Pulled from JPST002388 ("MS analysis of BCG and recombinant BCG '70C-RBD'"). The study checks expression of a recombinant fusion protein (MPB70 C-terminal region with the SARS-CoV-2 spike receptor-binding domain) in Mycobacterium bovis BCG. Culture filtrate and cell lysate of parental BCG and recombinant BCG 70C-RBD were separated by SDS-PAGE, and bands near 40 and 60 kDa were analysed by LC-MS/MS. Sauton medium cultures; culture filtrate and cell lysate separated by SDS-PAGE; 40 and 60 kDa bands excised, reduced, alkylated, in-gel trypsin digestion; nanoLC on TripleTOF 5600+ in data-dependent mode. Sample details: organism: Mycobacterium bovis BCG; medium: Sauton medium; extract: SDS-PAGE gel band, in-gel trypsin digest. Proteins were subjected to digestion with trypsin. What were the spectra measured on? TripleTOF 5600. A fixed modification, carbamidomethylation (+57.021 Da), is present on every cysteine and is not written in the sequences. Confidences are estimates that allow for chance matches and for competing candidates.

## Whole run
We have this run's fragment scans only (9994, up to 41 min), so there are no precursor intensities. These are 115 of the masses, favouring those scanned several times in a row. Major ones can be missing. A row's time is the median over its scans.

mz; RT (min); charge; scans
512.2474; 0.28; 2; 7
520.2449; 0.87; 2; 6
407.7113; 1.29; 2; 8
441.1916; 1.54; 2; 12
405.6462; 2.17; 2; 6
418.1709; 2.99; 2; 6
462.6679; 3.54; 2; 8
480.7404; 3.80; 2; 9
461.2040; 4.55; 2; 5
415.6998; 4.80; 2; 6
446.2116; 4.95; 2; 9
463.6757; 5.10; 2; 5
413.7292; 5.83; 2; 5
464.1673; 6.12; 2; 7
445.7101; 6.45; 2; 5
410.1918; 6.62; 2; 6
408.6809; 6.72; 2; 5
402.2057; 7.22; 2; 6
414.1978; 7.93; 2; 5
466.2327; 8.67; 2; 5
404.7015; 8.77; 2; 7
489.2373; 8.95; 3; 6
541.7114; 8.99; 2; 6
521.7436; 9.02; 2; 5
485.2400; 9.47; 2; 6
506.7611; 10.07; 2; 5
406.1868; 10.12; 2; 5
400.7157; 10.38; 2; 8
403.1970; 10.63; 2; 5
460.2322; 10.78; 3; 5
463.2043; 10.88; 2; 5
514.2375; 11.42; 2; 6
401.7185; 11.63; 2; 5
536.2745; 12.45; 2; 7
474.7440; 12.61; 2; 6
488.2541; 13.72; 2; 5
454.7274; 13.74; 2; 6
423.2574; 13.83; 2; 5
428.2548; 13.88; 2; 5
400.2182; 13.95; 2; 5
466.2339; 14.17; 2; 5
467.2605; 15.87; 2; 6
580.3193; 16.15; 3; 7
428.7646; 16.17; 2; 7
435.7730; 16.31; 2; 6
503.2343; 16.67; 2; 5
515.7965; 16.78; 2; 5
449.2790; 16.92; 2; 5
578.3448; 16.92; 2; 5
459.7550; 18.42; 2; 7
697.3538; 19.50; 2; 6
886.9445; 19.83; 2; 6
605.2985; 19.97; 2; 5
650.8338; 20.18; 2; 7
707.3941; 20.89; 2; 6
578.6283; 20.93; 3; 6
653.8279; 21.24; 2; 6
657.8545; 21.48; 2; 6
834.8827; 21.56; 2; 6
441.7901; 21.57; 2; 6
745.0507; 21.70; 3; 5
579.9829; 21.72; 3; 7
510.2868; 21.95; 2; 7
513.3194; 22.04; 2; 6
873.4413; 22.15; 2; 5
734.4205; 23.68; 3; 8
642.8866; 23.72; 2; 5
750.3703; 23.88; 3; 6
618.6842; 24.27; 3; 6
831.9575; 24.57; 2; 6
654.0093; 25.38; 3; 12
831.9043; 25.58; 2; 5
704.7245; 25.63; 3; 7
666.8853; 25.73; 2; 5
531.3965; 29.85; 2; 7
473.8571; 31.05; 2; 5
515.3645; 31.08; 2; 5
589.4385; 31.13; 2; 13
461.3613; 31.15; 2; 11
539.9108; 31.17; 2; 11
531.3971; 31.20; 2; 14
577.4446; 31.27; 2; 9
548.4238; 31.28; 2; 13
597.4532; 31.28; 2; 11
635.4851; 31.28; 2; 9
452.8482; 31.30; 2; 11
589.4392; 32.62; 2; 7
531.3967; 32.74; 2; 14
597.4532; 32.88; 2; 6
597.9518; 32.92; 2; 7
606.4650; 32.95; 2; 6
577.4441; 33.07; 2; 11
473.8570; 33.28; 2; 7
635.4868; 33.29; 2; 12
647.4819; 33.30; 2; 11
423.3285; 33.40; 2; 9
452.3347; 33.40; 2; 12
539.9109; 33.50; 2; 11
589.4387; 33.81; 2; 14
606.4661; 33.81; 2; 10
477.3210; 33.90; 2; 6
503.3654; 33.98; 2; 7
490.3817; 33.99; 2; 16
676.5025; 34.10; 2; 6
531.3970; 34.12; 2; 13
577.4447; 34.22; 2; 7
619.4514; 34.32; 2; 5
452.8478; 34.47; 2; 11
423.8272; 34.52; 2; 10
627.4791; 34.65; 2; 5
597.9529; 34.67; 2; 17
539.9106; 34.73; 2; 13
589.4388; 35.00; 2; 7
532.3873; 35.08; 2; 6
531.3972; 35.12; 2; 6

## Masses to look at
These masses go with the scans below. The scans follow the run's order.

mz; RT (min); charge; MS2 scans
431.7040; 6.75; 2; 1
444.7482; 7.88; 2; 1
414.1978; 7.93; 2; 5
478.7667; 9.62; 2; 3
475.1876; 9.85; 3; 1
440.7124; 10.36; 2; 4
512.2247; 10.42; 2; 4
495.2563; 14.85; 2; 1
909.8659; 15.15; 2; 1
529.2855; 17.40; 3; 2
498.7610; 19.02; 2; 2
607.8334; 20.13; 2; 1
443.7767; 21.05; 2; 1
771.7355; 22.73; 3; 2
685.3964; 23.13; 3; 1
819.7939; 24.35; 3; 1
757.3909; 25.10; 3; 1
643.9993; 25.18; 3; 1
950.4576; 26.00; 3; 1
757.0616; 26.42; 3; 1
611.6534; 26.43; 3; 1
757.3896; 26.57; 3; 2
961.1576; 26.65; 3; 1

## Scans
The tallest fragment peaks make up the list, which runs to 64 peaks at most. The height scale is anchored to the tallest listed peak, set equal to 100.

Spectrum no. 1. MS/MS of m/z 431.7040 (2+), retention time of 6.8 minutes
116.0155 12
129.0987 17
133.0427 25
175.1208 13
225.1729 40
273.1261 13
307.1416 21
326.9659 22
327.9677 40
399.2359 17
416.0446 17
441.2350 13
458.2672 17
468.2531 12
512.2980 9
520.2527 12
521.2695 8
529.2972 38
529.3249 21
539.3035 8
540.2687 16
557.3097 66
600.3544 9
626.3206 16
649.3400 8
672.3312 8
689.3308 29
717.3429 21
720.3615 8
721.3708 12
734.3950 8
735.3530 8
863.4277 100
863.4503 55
Candidate sequences: no confident match

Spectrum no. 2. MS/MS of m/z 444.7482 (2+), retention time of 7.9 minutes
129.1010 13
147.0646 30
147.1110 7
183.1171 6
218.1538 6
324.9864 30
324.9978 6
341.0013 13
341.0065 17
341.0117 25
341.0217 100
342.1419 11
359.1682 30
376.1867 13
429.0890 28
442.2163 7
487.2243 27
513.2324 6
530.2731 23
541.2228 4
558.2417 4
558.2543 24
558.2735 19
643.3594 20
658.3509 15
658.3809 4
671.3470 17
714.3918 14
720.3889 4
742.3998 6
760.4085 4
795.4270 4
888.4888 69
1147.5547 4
Candidate sequences:
1. RSDQALAK: 99%
Annotation: 129.10 = y1-H2O | 147.11 = y1 | 218.15 = y2 | 342.14 = b3-NH3 | 359.17 = b3 | 487.22 = b4 | 530.27 = a5 | 541.22 = b5-NH3 | 558.25 = b5 | 643.36 = a6 | 671.35 = b6 | 714.39 = y7-H2O | 742.40 = b7 | 888.49 = precursor

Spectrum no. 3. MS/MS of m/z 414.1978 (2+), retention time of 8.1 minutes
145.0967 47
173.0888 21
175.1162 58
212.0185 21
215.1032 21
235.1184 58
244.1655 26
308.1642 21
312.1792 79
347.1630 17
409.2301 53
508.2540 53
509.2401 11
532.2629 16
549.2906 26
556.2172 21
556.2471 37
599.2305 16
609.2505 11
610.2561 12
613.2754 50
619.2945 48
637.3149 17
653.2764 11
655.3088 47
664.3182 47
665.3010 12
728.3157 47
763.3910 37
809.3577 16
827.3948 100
Candidate sequences:
1. VDGM(ox)PHR: 90%
Annotation: 175.12 = y1 | 215.10 = b2 | 312.18 = y2 | 409.23 = y3 | 549.29 = y5-CH4SO | 556.25 = y4 | 613.28 = y5 | 653.28 = b6 | 664.32 = y6-CH4SO | 728.32 = y6 | 827.39 = precursor

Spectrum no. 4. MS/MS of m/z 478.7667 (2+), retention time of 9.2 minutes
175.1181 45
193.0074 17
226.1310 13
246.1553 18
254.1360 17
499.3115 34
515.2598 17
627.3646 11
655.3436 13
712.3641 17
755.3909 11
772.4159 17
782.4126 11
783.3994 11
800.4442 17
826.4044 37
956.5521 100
Candidate sequences:
1. LAGSEPARR: 90%
Annotation: 175.12 = y1 | 499.31 = y4 | 755.39 = y7-NH3 | 772.42 = y7 | 782.41 = b8 | 826.40 = y8-NH3

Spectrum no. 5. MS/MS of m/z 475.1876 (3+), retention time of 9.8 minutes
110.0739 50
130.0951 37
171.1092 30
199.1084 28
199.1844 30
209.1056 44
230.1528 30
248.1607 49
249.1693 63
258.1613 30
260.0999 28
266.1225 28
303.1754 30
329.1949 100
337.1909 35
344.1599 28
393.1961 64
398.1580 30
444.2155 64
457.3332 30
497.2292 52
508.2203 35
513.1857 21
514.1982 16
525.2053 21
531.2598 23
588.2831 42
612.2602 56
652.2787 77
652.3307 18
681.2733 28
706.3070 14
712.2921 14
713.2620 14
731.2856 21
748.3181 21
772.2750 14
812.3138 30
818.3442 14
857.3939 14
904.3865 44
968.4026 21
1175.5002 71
Candidate sequences:
1. SCAHGVCGSDAM(ox)R: 99%
Annotation: 110.07 = Imm-H | 258.16 = y2-CH4SO | 266.12 = AHG internal | 329.19 = y3-CH4SO | 393.20 = y3 | 508.22 = y4 | 513.19 = b5 | 531.26 = y5-CH4SO | 588.28 = y6-CH4SO | 612.26 = b6 | 652.28 = y6 | 712.29 = precursor 2+ | 748.32 = y7-CH4SO | 772.28 = b7 | 812.31 = y7 | 968.40 = y9

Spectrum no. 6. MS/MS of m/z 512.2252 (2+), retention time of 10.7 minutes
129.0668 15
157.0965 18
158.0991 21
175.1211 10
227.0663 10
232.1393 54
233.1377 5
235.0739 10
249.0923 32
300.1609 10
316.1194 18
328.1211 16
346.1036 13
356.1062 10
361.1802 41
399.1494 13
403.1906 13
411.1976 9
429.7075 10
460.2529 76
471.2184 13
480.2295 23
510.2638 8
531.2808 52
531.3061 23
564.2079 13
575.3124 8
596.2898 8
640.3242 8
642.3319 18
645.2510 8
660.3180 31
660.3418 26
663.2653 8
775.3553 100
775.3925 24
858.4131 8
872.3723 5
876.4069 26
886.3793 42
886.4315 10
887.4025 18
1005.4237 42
Candidate sequences:
1. M(ox)TDEAVEGR: 99%
Annotation: 175.12 = y1 | 232.14 = y2 | 249.09 = b2 | 300.16 = EAV internal | 316.12 = DEA internal | 346.10 = b3-H2O | 361.18 = y3 | 429.71 = y8-H2O 2+ | 460.25 = y4 | 480.23 = precursor-CH4SO 2+ | 531.28 = y5 | 564.21 = b5 | 642.33 = y6-H2O | 645.25 = b6-H2O | 660.34 = y6 | 663.27 = b6 | 775.36 = y7 | 858.41 = y8-H2O | 876.41 = y8

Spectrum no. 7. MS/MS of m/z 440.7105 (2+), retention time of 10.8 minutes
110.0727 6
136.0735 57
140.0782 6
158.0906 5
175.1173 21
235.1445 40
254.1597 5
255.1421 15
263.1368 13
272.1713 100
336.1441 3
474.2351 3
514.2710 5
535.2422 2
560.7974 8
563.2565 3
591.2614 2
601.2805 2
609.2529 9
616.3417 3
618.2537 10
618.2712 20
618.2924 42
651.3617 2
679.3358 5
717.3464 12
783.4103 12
Candidate sequences:
1. YVGSSDPR: 99%
Annotation: 136.07 = Imm-Y | 158.09 = y1-NH3 | 175.12 = y1 | 235.14 = a2 | 254.16 = y2-H2O | 255.14 = y2-NH3 | 263.14 = b2 | 272.17 = y2 | 474.24 = y4 | 591.26 = b6-H2O | 601.28 = y6-NH3 | 609.25 = b6 | 618.29 = y6 | 717.35 = y7

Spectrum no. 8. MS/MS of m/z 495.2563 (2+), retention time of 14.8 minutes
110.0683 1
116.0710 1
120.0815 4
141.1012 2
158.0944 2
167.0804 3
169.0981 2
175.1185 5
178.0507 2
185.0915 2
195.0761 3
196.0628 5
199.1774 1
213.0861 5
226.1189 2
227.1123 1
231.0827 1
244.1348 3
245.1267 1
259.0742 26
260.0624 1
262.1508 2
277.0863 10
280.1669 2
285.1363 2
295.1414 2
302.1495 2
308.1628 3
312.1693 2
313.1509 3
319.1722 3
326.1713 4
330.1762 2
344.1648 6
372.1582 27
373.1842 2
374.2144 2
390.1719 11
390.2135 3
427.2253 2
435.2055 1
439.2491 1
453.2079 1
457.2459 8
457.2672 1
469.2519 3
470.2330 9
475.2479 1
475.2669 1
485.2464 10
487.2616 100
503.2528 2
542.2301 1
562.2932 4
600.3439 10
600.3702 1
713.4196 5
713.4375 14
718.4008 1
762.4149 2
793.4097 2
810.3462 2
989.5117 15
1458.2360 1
Candidate sequences:
1. EM(ox)LIPAGSR: 99%
Annotation: 141.10 = PA-CO internal | 158.09 = y1-NH3 | 169.10 = PA internal | 175.12 = y1 | 213.09 = b2-CH4SO | 226.12 = PAG internal | 244.13 = y5 2+ | 245.13 = y2-NH3 | 259.07 = b2-H2O | 262.15 = y2 | 277.09 = b2 | 302.15 = y3-NH3 | 313.15 = PAGS internal | 319.17 = y3 | 326.17 = b3-CH4SO | 372.16 = b3-H2O | 373.18 = y4-NH3 | 374.21 = M(ox)LI internal | 390.17 = b3 | 390.21 = y4 | 439.25 = b4-CH4SO | 469.25 = y5-H2O | 470.23 = y5-NH3 | 485.25 = b4-H2O | 487.26 = y5 | 503.25 = b4 | 600.34 = y6 | 713.44 = y7 | 989.51 = precursor

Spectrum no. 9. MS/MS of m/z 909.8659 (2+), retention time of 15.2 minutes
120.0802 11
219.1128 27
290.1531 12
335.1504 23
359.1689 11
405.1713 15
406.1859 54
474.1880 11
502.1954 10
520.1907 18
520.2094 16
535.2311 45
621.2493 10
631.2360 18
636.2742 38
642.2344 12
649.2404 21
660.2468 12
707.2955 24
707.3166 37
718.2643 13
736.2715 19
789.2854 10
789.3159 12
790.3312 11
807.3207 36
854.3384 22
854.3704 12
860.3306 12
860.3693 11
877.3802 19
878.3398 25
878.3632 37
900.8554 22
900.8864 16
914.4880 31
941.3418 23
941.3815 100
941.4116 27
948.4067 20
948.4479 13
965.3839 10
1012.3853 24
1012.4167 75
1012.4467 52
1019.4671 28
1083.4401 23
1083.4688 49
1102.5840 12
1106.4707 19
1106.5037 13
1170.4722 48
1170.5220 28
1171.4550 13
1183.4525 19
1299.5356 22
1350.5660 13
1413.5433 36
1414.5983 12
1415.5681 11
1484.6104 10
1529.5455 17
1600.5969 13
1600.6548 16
Candidate sequences:
1. FAADDESAASM(ox)ATEACR: 99%
Annotation: 120.08 = Imm-F | 219.11 = b2 | 290.15 = b3 | 335.15 = y2 | 405.17 = b4 | 406.19 = y3 | 502.20 = b5-H2O | 520.21 = b5 | 535.23 = y4 | 621.25 = a6 | 631.24 = b6-H2O | 636.27 = y5 | 649.24 = b6 | 707.32 = y6 | 718.26 = b7-H2O | 736.27 = b7 | 789.32 = b8-H2O | 790.33 = b8-H2O iso1 | 807.32 = b8 | 854.34 = y7 | 860.33 = b9-H2O | 877.38 = y8-CH4SO | 878.36 = b9 | 900.86 = precursor-H2O 2+ | 941.38 = y8 | 948.41 = y9-CH4SO | 965.38 = b10 | 1012.42 = y9 | 1019.47 = y10-CH4SO | 1083.47 = y10 | 1106.50 = y11-CH4SO | 1170.47 = y11 | 1183.45 = b12 | 1299.54 = y12 | 1350.57 = y13-CH4SO | 1413.54 = b14 | 1414.60 = y13 | 1484.61 = b15 | 1529.55 = y14 | 1600.60 = y15

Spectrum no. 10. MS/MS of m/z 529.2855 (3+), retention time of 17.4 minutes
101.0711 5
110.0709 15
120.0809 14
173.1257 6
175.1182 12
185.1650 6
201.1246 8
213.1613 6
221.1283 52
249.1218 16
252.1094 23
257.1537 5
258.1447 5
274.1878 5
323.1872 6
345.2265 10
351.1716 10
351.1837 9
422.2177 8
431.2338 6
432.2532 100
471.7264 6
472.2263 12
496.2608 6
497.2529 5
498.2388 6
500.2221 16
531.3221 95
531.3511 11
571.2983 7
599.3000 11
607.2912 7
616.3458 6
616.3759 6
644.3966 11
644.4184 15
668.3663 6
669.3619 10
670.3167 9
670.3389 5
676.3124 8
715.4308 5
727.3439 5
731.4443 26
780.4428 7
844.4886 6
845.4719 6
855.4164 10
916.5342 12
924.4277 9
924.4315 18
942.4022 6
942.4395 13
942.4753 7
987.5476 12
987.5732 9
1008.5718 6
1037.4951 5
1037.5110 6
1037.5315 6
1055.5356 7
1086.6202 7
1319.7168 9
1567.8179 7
Candidate sequences:
1. TFGGHVAGQSLVSAVR: 99%
Annotation: 101.07 = Imm-Q | 110.07 = Imm-H | 120.08 = Imm-F | 173.13 = SL-CO internal | 175.12 = y1 | 185.17 = LV-CO internal | 201.12 = SL internal | 213.16 = LV internal | 221.13 = a2 | 249.12 = b2 | 252.11 = GGH internal | 257.15 = y2-NH3 | 258.14 = VSA internal | 274.19 = y2 | 345.23 = y3 | 351.17 = GGHV internal | 432.25 = y4 | 471.73 = b10 2+ | 472.23 = a5 | 500.22 = b5 | 531.32 = y5 | 571.30 = a6 | 599.30 = b6 | 644.42 = y6 | 669.36 = y14 2+ | 670.34 = b7 | 727.34 = b8 | 731.44 = y7 | 855.42 = b9 | 916.53 = y9 | 924.43 = b10-H2O | 942.44 = b10 | 987.55 = y10 | 1037.51 = b11-H2O | 1055.54 = b11 | 1086.62 = y11 | 1319.72 = y14-H2O

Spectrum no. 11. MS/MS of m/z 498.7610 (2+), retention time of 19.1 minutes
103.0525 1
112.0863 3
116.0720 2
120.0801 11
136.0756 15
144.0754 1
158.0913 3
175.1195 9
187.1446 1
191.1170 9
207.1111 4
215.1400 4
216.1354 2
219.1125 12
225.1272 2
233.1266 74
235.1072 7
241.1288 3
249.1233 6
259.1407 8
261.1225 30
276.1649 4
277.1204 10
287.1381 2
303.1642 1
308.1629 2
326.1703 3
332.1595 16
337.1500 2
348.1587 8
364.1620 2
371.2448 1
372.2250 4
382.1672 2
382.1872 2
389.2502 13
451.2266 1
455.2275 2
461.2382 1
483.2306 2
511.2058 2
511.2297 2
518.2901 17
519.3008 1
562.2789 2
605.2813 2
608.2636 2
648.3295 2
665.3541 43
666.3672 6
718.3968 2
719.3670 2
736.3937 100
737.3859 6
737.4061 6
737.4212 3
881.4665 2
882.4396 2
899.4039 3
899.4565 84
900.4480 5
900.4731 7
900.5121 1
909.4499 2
Candidate sequences:
1. PYAFEITR: 99%
Annotation: 112.09 = Imm-R-NH3 | 120.08 = Imm-F | 136.08 = Imm-Y | 158.09 = y1-NH3 | 175.12 = y1 | 187.14 = IT-CO internal | 191.12 = AF-CO internal | 207.11 = YA-CO internal | 215.14 = IT internal | 219.11 = AF internal | 233.13 = a2 | 235.11 = YA internal | 249.12 = FE-CO internal | 259.14 = y2-NH3 | 261.12 = b2 | 276.16 = y2 | 277.12 = FE internal | 332.16 = b3 | 348.16 = AFE internal | 371.24 = y3-H2O | 372.23 = y3-NH3 | 382.17 = YAF internal | 389.25 = y3 | 461.24 = AFEI internal | 518.29 = y4 | 519.30 = y4 iso1 | 608.26 = b5 | 648.33 = y5-NH3 | 665.35 = y5 | 666.37 = y5 iso1 | 718.40 = y6-H2O | 719.37 = y6-NH3 | 736.39 = y6 | 737.39 = y6 iso1 | 737.41 = y6 iso1 | 882.44 = y7-NH3 | 899.46 = y7 | 900.45 = y7 iso1 | 900.47 = y7 iso1

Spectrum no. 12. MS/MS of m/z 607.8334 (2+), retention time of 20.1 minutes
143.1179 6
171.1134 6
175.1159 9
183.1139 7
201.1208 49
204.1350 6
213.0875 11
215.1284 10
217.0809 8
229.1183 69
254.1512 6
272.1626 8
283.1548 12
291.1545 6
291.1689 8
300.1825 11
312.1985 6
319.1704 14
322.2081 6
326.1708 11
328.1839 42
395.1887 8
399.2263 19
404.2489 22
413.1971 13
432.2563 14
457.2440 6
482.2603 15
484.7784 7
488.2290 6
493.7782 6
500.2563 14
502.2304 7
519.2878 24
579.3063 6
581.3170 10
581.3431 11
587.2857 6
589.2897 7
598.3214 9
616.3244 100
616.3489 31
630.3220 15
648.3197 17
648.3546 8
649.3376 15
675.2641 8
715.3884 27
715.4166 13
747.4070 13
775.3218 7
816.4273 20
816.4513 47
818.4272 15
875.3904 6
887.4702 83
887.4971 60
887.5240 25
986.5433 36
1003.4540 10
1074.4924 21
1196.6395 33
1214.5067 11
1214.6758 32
Candidate sequences:
1. DLVATVPDLSGK: 99%
Annotation: 143.12 = VA-CO internal | 171.11 = VA internal | 201.12 = a2 | 204.14 = y2 | 213.09 = PD internal | 229.12 = b2 | 254.15 = VAT-H2O internal | 272.16 = VAT internal | 291.17 = y3 | 300.18 = a3 | 326.17 = PDL internal | 328.18 = b3 | 399.23 = b4 | 404.25 = y4 | 413.20 = TVPD internal | 482.26 = b5-H2O | 484.78 = y10-H2O 2+ | 493.78 = y10 2+ | 500.26 = b5 | 519.29 = y5 | 581.32 = b6-H2O | 598.32 = y6-H2O | 616.32 = y6 | 715.39 = y7 | 816.45 = y8 | 887.47 = y9 | 986.54 = y10

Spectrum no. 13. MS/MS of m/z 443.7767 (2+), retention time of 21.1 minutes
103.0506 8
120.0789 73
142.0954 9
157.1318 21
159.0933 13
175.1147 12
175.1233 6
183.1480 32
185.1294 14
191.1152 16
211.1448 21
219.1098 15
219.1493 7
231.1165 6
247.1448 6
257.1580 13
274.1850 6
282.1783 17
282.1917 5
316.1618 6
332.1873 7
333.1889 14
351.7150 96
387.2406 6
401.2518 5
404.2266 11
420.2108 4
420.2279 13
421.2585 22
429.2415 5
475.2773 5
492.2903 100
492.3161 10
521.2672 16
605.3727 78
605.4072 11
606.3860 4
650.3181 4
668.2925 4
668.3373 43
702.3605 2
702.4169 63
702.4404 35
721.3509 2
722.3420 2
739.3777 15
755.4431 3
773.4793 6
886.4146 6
Candidate sequences:
1. LAPLAFVR: 99%
Annotation: 120.08 = Imm-F | 157.13 = a2 | 175.11 = y1 | 183.15 = PL-CO internal | 185.13 = b2 | 191.12 = AF-CO internal | 211.14 = PL internal | 219.11 = AF internal | 219.15 = FV-CO internal | 247.14 = FV internal | 257.16 = y2-NH3 | 274.19 = y2 | 282.18 = b3 | 351.72 = y6 2+ | 387.24 = y7 2+ | 404.23 = y3-NH3 | 421.26 = y3 | 429.24 = PLAF internal | 475.28 = y4-NH3 | 492.29 = y4 | 605.37 = y5 | 606.39 = y5 iso1 | 702.44 = y6 | 773.48 = y7

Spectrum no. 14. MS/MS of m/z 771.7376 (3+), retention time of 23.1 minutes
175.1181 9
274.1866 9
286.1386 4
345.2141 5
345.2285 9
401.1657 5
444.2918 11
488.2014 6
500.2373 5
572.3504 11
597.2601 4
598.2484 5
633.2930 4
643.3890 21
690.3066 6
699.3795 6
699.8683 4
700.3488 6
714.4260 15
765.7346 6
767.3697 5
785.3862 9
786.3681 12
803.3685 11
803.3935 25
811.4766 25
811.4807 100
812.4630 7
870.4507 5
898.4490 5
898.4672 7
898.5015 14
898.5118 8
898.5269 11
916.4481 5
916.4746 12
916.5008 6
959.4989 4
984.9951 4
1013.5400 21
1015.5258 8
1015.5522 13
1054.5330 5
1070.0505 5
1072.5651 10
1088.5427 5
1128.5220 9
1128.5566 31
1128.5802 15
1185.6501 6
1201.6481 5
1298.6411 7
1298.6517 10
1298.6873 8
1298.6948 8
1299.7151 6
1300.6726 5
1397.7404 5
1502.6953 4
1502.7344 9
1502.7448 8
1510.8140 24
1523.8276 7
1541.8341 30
Candidate sequences:
1. SSGNSSLGIIVGIDDSPAAQVAVR: 99%
Annotation: 175.12 = y1 | 274.19 = y2 | 286.14 = GID internal | 345.23 = y3 | 401.17 = GIDD internal | 444.29 = y4 | 572.35 = y5 | 633.29 = b7 | 643.39 = y6 | 690.31 = b8 | 699.38 = y14 2+ | 714.43 = y7 | 765.73 = precursor-H2O 3+ | 785.39 = b9-H2O | 786.37 = b9-NH3 | 803.39 = b9 | 811.48 = y8 | 812.46 = y16 2+ | 898.47 = b10-H2O | 898.51 = y9 | 916.47 = b10 | 1013.54 = y10 | 1015.55 = b11 | 1054.53 = b12-H2O | 1070.05 = y22 2+ | 1072.57 = b12 | 1128.56 = y11 | 1185.65 = b13 | 1298.69 = y13 | 1300.67 = b14 | 1397.74 = y14 | 1502.73 = b16 | 1510.81 = y15

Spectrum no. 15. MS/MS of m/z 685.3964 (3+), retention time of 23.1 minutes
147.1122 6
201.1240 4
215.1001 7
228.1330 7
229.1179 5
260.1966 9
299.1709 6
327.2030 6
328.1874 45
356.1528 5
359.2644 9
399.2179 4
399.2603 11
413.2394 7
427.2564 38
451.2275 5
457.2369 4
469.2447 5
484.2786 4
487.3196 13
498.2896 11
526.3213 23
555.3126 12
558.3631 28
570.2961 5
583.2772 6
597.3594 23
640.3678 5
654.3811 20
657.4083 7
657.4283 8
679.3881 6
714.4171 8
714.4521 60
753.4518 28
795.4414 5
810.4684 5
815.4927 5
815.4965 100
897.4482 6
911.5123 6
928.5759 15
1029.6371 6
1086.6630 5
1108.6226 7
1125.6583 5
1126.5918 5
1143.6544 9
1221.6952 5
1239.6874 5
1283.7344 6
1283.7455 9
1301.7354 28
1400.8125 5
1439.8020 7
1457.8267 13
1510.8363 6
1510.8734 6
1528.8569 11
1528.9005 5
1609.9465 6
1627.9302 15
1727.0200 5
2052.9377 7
Candidate sequences:
1. VDIVVAGVGTGGTITGVAQVIK: 99%
Annotation: 147.11 = y1 | 201.12 = DI-CO internal | 215.10 = b2 | 228.13 = QV internal | 229.12 = DI internal | 260.20 = y2 | 299.17 = VAQ internal | 327.20 = VVAG internal | 328.19 = b3 | 359.26 = y3 | 399.26 = a4 | 427.26 = b4 | 487.32 = y4 | 526.32 = b5 | 558.36 = y5 | 597.36 = b6 | 654.38 = b7 | 657.43 = y6 | 679.39 = precursor-H2O 3+ | 714.45 = y7 | 753.45 = b8 | 810.47 = b9 | 815.50 = y8 | 911.51 = b10 | 928.58 = y9 | 1029.64 = y10 | 1086.66 = y11 | 1108.62 = b13-H2O | 1125.66 = y12-H2O | 1126.59 = b13 | 1143.65 = y12 | 1221.70 = b14-H2O | 1239.69 = b14 | 1283.73 = y14-H2O | 1301.74 = y14 | 1400.81 = y15 | 1439.80 = y16-H2O | 1457.83 = y16 | 1510.87 = y17-H2O | 1528.86 = y17 | 1609.95 = y18-H2O | 1627.93 = y18 | 1727.02 = y19

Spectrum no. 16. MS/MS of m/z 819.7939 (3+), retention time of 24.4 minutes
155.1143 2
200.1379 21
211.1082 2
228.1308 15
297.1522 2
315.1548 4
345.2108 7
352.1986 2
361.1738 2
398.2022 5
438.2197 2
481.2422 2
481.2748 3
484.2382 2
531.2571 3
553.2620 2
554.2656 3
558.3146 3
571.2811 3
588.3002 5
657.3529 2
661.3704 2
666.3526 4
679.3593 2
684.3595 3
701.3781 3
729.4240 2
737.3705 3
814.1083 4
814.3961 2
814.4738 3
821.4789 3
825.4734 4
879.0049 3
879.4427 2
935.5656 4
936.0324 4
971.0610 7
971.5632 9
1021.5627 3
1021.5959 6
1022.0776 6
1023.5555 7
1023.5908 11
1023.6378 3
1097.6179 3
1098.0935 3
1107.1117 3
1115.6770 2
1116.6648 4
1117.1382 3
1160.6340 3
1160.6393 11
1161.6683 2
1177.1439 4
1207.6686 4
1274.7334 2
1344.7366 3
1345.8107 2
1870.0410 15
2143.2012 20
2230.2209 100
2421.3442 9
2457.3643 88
Candidate sequences:
1. NISTTAIDLALALHPTPAVGGVPTK: 99%
Annotation: 200.14 = a2 | 211.11 = b2-NH3 | 228.13 = b2 | 297.15 = b3-H2O | 315.15 = b3 | 345.21 = y3 | 361.17 = STTA internal | 398.20 = b4-H2O | 481.27 = PAVGGV internal | 558.31 = y6 | 571.28 = b6-NH3 | 588.30 = b6 | 684.36 = b7-NH3 | 701.38 = b7 | 729.42 = y15 2+ | 814.11 = precursor-NH3 3+ | 821.48 = y17 2+ | 825.47 = y9 | 879.00 = y18 2+ | 935.57 = y19 2+ | 971.06 = y20 2+ | 971.56 = y20 2+ iso1 | 1021.60 = y21 2+ | 1023.59 = y11 | 1107.11 = y23-NH3 2+ | 1160.64 = y12 | 1344.74 = y14 | 1870.04 = y19 | 2143.20 = y22 | 2230.22 = y23 | 2457.36 = precursor

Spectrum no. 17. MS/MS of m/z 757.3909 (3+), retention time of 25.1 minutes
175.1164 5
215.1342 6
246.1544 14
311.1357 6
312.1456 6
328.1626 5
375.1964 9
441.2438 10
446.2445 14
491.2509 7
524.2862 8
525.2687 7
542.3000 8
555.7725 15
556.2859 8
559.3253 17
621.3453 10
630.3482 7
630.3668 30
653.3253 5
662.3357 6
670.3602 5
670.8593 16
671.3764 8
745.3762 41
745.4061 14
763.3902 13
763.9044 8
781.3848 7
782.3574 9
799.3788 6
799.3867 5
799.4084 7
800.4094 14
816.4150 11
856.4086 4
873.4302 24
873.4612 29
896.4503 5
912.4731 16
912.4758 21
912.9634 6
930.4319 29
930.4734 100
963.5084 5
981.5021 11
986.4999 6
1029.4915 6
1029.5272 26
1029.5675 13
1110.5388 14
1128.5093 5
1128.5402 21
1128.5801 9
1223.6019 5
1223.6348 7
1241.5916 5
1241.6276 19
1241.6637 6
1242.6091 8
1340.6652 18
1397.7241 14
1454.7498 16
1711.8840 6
Candidate sequences:
1. QAQITQEISEIVGGAN(deam)ALAEAR: 99%
Annotation: 175.12 = y1 | 215.13 = IT internal | 246.15 = y2 | 311.14 = b3-NH3 | 328.16 = b3 | 375.20 = y3 | 441.24 = b4 | 446.24 = y4 | 524.29 = b5-H2O | 525.27 = b5-NH3 | 542.30 = b5 | 559.33 = y5 | 630.35 = y6 | 653.33 = b6-NH3 | 670.36 = b6 | 670.86 = y14-H2O 2+ | 745.38 = y7 | 781.38 = b7-H2O | 782.36 = b7-NH3 | 799.39 = b7 | 816.42 = y8 | 856.41 = y9-NH3 | 873.43 = y9 | 912.47 = y10-H2O | 912.48 = b8 | 930.47 = y10 | 963.51 = y19-NH3 2+ | 981.50 = b9-H2O | 1029.53 = y11 | 1110.54 = b10-H2O | 1128.54 = b10 | 1223.63 = b11-H2O | 1241.63 = b11 | 1340.67 = b12 | 1397.72 = b13 | 1454.75 = b14 | 1711.88 = b17

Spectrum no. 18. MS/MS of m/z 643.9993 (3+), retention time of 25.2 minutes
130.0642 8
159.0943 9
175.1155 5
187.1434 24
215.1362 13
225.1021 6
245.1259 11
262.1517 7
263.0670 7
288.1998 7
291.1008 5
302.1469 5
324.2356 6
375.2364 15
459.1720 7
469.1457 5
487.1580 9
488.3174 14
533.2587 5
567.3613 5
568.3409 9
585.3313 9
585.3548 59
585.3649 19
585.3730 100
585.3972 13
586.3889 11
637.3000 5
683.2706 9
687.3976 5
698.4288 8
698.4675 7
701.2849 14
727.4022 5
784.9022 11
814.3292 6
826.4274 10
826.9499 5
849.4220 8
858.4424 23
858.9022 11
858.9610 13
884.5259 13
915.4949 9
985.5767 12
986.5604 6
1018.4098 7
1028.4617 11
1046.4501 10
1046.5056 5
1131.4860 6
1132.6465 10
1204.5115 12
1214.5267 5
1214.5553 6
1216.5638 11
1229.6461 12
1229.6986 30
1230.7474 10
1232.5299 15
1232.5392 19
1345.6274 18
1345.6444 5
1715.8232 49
Candidate sequences:
1. TLM(ox)DSHPFTWLPLLSR: 99%
Annotation: 159.09 = Imm-W | 175.12 = y1 | 187.14 = a2 | 215.14 = b2 | 245.13 = y2-NH3 | 262.15 = y2 | 263.07 = M(ox)D internal | 375.24 = y3 | 487.16 = M(ox)DSH internal | 488.32 = y4 | 567.36 = y5-H2O | 568.34 = y5-NH3 | 585.37 = y5 | 637.30 = b6-CH4SO | 683.27 = b6-H2O | 698.47 = y6 | 701.28 = b6 | 727.40 = y12 2+ | 784.90 = y13 2+ | 826.43 = y14-CH4SO 2+ | 849.42 = y14-H2O 2+ | 858.44 = y14 2+ | 884.53 = y7 | 985.58 = y8 | 1028.46 = b9-H2O | 1046.45 = b9 | 1132.65 = y9 | 1214.53 = b10-H2O | 1229.70 = y10 | 1232.54 = b10 | 1345.63 = b11 | 1715.82 = y14

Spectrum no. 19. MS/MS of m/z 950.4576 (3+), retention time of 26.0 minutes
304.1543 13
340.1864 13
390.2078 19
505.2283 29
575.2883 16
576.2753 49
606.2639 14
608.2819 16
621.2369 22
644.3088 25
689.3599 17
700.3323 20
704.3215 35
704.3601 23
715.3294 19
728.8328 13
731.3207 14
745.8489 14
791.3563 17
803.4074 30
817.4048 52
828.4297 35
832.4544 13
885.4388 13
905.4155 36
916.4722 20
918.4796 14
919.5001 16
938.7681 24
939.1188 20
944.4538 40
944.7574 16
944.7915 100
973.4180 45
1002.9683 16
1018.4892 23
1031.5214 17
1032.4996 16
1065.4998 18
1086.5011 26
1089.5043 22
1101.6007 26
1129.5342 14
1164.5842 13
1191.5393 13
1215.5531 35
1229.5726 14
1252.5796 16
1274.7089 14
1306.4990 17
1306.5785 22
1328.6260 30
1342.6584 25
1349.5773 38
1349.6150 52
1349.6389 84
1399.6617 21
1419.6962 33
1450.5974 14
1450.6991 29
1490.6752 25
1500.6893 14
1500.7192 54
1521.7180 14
Candidate sequences:
1. TEHTDFELLELATPYALNAVSDDER: 90%
Annotation: 304.15 = y2 | 390.21 = FEL internal | 505.23 = DFEL internal | 608.28 = b10 2+ | 621.24 = y5 | 700.33 = b12 2+ | 731.32 = b6 | 791.36 = y7 | 905.42 = y8 | 916.47 = b16 2+ | 944.45 = precursor-H2O 3+ | 944.79 = precursor-NH3 3+ | 973.42 = b8 | 1018.49 = y9 | 1065.50 = b19 2+ | 1086.50 = b9 | 1089.50 = y10 | 1215.55 = b10 | 1252.58 = y11 | 1328.63 = b11 | 1349.64 = y12 | 1399.66 = b12 | 1450.70 = y13 | 1500.72 = b13 | 1521.72 = y14

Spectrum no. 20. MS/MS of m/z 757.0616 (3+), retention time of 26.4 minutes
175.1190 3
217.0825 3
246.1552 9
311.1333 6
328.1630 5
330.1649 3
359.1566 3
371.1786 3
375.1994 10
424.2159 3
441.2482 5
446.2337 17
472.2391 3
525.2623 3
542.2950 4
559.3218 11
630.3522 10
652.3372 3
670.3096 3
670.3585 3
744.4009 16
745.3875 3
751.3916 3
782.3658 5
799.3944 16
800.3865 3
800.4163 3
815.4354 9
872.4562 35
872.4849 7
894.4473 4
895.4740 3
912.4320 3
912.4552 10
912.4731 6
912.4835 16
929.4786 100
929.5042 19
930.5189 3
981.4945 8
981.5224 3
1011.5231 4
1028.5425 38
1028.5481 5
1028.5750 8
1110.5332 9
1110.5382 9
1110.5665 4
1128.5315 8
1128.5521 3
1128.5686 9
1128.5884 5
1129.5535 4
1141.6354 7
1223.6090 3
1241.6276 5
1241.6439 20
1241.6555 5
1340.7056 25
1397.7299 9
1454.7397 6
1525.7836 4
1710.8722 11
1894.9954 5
Compared with scan 17, the neutral mass is about 0.99 Da lighter. Recurring here: that scan's b13, b14, y1, y2, y3, y4, y5 and y6. Moved by the same mass: scan 17's b17 to 1710.87, y7 to 744.40, y8 to 815.44, y9 to 872.46, y10 to 929.48.
Candidate sequences:
1. QAQITQEISEIVGGANALAEAR: 99%
Annotation: 175.12 = y1 | 217.08 = SE internal | 246.16 = y2 | 311.13 = b3-NH3 | 328.16 = b3 | 330.16 = EIS internal | 359.16 = TQE internal | 375.20 = y3 | 424.22 = b4-NH3 | 441.25 = b4 | 446.23 = y4 | 472.24 = ITQE internal | 525.26 = b5-NH3 | 542.30 = b5 | 559.32 = y5 | 630.35 = y6 | 652.34 = b6-H2O | 670.36 = b6 | 744.40 = y7 | 751.39 = precursor-NH3 3+ | 782.37 = b7-NH3 | 799.39 = b7 | 800.39 = b7 iso1 | 800.42 = y16 2+ | 815.44 = y8 | 872.46 = y9 | 912.46 = y10-NH3 | 912.48 = b8 | 929.48 = y10 | 981.49 = b9-H2O | 1011.52 = y11-NH3 | 1028.55 = y11 | 1110.54 = b10-H2O | 1128.55 = b10 | 1129.55 = b10 iso1 | 1141.64 = y12 | 1223.61 = b11-H2O | 1241.64 = b11 | 1340.71 = b12 | 1397.73 = b13 | 1454.74 = b14 | 1525.78 = b15 | 1710.87 = b17 | 1895.00 = b19

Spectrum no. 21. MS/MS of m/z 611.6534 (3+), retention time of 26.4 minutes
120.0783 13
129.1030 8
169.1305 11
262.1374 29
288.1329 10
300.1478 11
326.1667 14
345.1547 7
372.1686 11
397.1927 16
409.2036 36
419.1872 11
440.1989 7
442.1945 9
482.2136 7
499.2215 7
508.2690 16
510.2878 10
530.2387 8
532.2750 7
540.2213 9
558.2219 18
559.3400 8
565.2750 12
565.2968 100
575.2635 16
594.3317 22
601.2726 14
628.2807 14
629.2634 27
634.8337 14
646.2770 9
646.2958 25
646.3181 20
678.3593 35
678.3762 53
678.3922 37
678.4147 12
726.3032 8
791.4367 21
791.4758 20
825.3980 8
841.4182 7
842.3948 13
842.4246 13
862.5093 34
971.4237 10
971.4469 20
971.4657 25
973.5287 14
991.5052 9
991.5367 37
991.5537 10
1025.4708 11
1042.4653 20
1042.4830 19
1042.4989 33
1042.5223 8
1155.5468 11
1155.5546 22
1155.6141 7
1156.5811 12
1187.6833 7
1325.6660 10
Candidate sequences:
1. FGAGAGNAPVEALIGVFDK: 99%
Annotation: 120.08 = Imm-F | 129.10 = y1-H2O | 262.14 = y2 | 326.17 = PVE internal | 409.20 = y3 | 419.19 = GVFD internal | 508.27 = y4 | 510.29 = PVEAL internal | 558.22 = b7-NH3 | 565.30 = y5 | 575.26 = b7 | 594.33 = y11 2+ | 628.28 = b8-H2O | 629.26 = b8-NH3 | 646.30 = b8 | 678.36 = y13-NH3 2+ | 678.38 = y6 | 726.30 = b9-NH3 | 791.48 = y7 | 825.40 = b10-NH3 | 842.42 = b10 | 862.51 = y8 | 971.47 = b11 | 973.53 = y9-H2O | 991.55 = y9 | 1025.47 = b12-NH3 | 1042.50 = b12 | 1155.55 = b13 | 1187.68 = y11 | 1325.67 = b15

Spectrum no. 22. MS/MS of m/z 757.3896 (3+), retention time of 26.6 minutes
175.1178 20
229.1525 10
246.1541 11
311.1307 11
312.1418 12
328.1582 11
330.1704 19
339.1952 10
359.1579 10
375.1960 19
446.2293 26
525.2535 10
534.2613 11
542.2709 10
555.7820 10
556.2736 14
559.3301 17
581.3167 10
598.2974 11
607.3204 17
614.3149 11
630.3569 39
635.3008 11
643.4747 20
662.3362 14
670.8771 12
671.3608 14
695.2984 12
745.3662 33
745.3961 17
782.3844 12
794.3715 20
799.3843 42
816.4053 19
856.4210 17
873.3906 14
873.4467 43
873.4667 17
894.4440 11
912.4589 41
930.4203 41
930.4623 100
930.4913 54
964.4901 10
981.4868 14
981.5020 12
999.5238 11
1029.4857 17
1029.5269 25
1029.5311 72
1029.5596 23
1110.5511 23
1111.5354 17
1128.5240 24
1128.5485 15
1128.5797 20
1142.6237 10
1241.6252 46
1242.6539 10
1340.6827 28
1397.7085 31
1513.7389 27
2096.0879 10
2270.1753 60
Same precursor as scan 17, but 2 min later. Recurring here: that scan's y2, y3, y5, y6, y8, y9, y10 and y11.
Candidate sequences:
1. QAQITQEISEIVGGAN(deam)ALAEAR: 99%
Annotation: 175.12 = y1 | 246.15 = y2 | 311.13 = b3-NH3 | 328.16 = b3 | 359.16 = TQE internal | 375.20 = y3 | 446.23 = y4 | 525.25 = b5-NH3 | 542.27 = b5 | 559.33 = y5 | 630.36 = y6 | 745.40 = y7 | 782.38 = b7-NH3 | 799.38 = b7 | 816.41 = y8 | 856.42 = y9-NH3 | 873.45 = y9 | 894.44 = b8-H2O | 912.46 = b8 | 930.46 = y10 | 981.50 = b9-H2O | 999.52 = b9 | 1029.53 = y11 | 1110.55 = b10-H2O | 1111.54 = b10-NH3 | 1128.55 = b10 | 1142.62 = y12 | 1241.63 = b11 | 1340.68 = b12 | 1397.71 = b13 | 2096.09 = b21 | 2270.18 = precursor

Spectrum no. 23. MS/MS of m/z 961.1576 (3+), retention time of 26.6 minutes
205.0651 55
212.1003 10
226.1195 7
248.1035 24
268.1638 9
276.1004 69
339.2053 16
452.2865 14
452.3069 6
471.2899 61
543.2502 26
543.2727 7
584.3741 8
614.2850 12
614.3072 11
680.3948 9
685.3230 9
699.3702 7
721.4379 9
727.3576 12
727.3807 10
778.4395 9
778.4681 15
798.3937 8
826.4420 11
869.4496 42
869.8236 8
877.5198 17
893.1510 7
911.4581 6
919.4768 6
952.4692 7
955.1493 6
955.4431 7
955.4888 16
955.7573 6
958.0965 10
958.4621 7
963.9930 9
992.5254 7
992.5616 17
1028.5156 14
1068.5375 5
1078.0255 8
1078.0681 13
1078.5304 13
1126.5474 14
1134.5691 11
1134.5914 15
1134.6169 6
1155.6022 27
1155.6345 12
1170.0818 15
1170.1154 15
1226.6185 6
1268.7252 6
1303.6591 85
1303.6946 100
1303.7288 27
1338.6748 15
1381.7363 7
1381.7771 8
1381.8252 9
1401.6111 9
Candidate sequences:
1. M(ox)GAPGLAIVESDEDVLLYDVGHIPGAVK: 99%
Annotation: 205.07 = b2 | 212.10 = b3-CH4SO | 226.12 = GAP internal | 248.10 = a3 | 268.16 = PGL internal | 276.10 = b3 | 339.21 = APGL internal | 452.29 = PGLAI internal | 471.29 = y5 | 543.25 = b6 | 584.37 = y6 | 614.31 = b7 | 721.44 = y7 | 727.38 = b8 | 778.47 = y8 | 826.44 = b9 | 869.45 = y25 3+ | 877.52 = y9 | 893.15 = y26 3+ | 911.46 = y17-H2O 2+ | 955.15 = precursor-H2O 3+ | 955.49 = b10 | 963.99 = y18 2+ | 992.56 = y10 | 1028.52 = y19 2+ | 1078.07 = y20 2+ | 1134.59 = y21 2+ | 1155.60 = y11 | 1170.12 = y22 2+ | 1226.62 = y23 2+ | 1268.73 = y12 | 1303.69 = y25 2+ | 1381.78 = y13 | 1401.61 = b14

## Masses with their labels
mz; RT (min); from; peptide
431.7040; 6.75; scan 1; unlabelled
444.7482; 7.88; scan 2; RSDQALAK
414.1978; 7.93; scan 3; VDGM(ox)PHR
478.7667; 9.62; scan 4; LAGSEPARR
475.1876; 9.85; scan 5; SCAHGVCGSDAM(ox)R
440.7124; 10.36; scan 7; YVGSSDPR
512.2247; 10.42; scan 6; M(ox)TDEAVEGR
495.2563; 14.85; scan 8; EM(ox)LIPAGSR
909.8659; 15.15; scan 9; FAADDESAASM(ox)ATEACR
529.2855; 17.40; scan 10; TFGGHVAGQSLVSAVR
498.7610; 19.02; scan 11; PYAFEITR
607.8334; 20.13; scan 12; DLVATVPDLSGK
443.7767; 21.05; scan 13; LAPLAFVR
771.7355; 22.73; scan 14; SSGNSSLGIIVGIDDSPAAQVAVR
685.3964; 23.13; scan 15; VDIVVAGVGTGGTITGVAQVIK
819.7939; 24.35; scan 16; NISTTAIDLALALHPTPAVGGVPTK
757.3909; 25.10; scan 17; QAQITQEISEIVGGAN(deam)ALAEAR
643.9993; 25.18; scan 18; TLM(ox)DSHPFTWLPLLSR
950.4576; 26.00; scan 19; TEHTDFELLELATPYALNAVSDDER
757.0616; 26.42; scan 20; QAQITQEISEIVGGANALAEAR
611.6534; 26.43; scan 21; FGAGAGNAPVEALIGVFDK
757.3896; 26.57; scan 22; QAQITQEISEIVGGAN(deam)ALAEAR
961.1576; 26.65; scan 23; M(ox)GAPGLAIVESDEDVLLYDVGHIPGAVK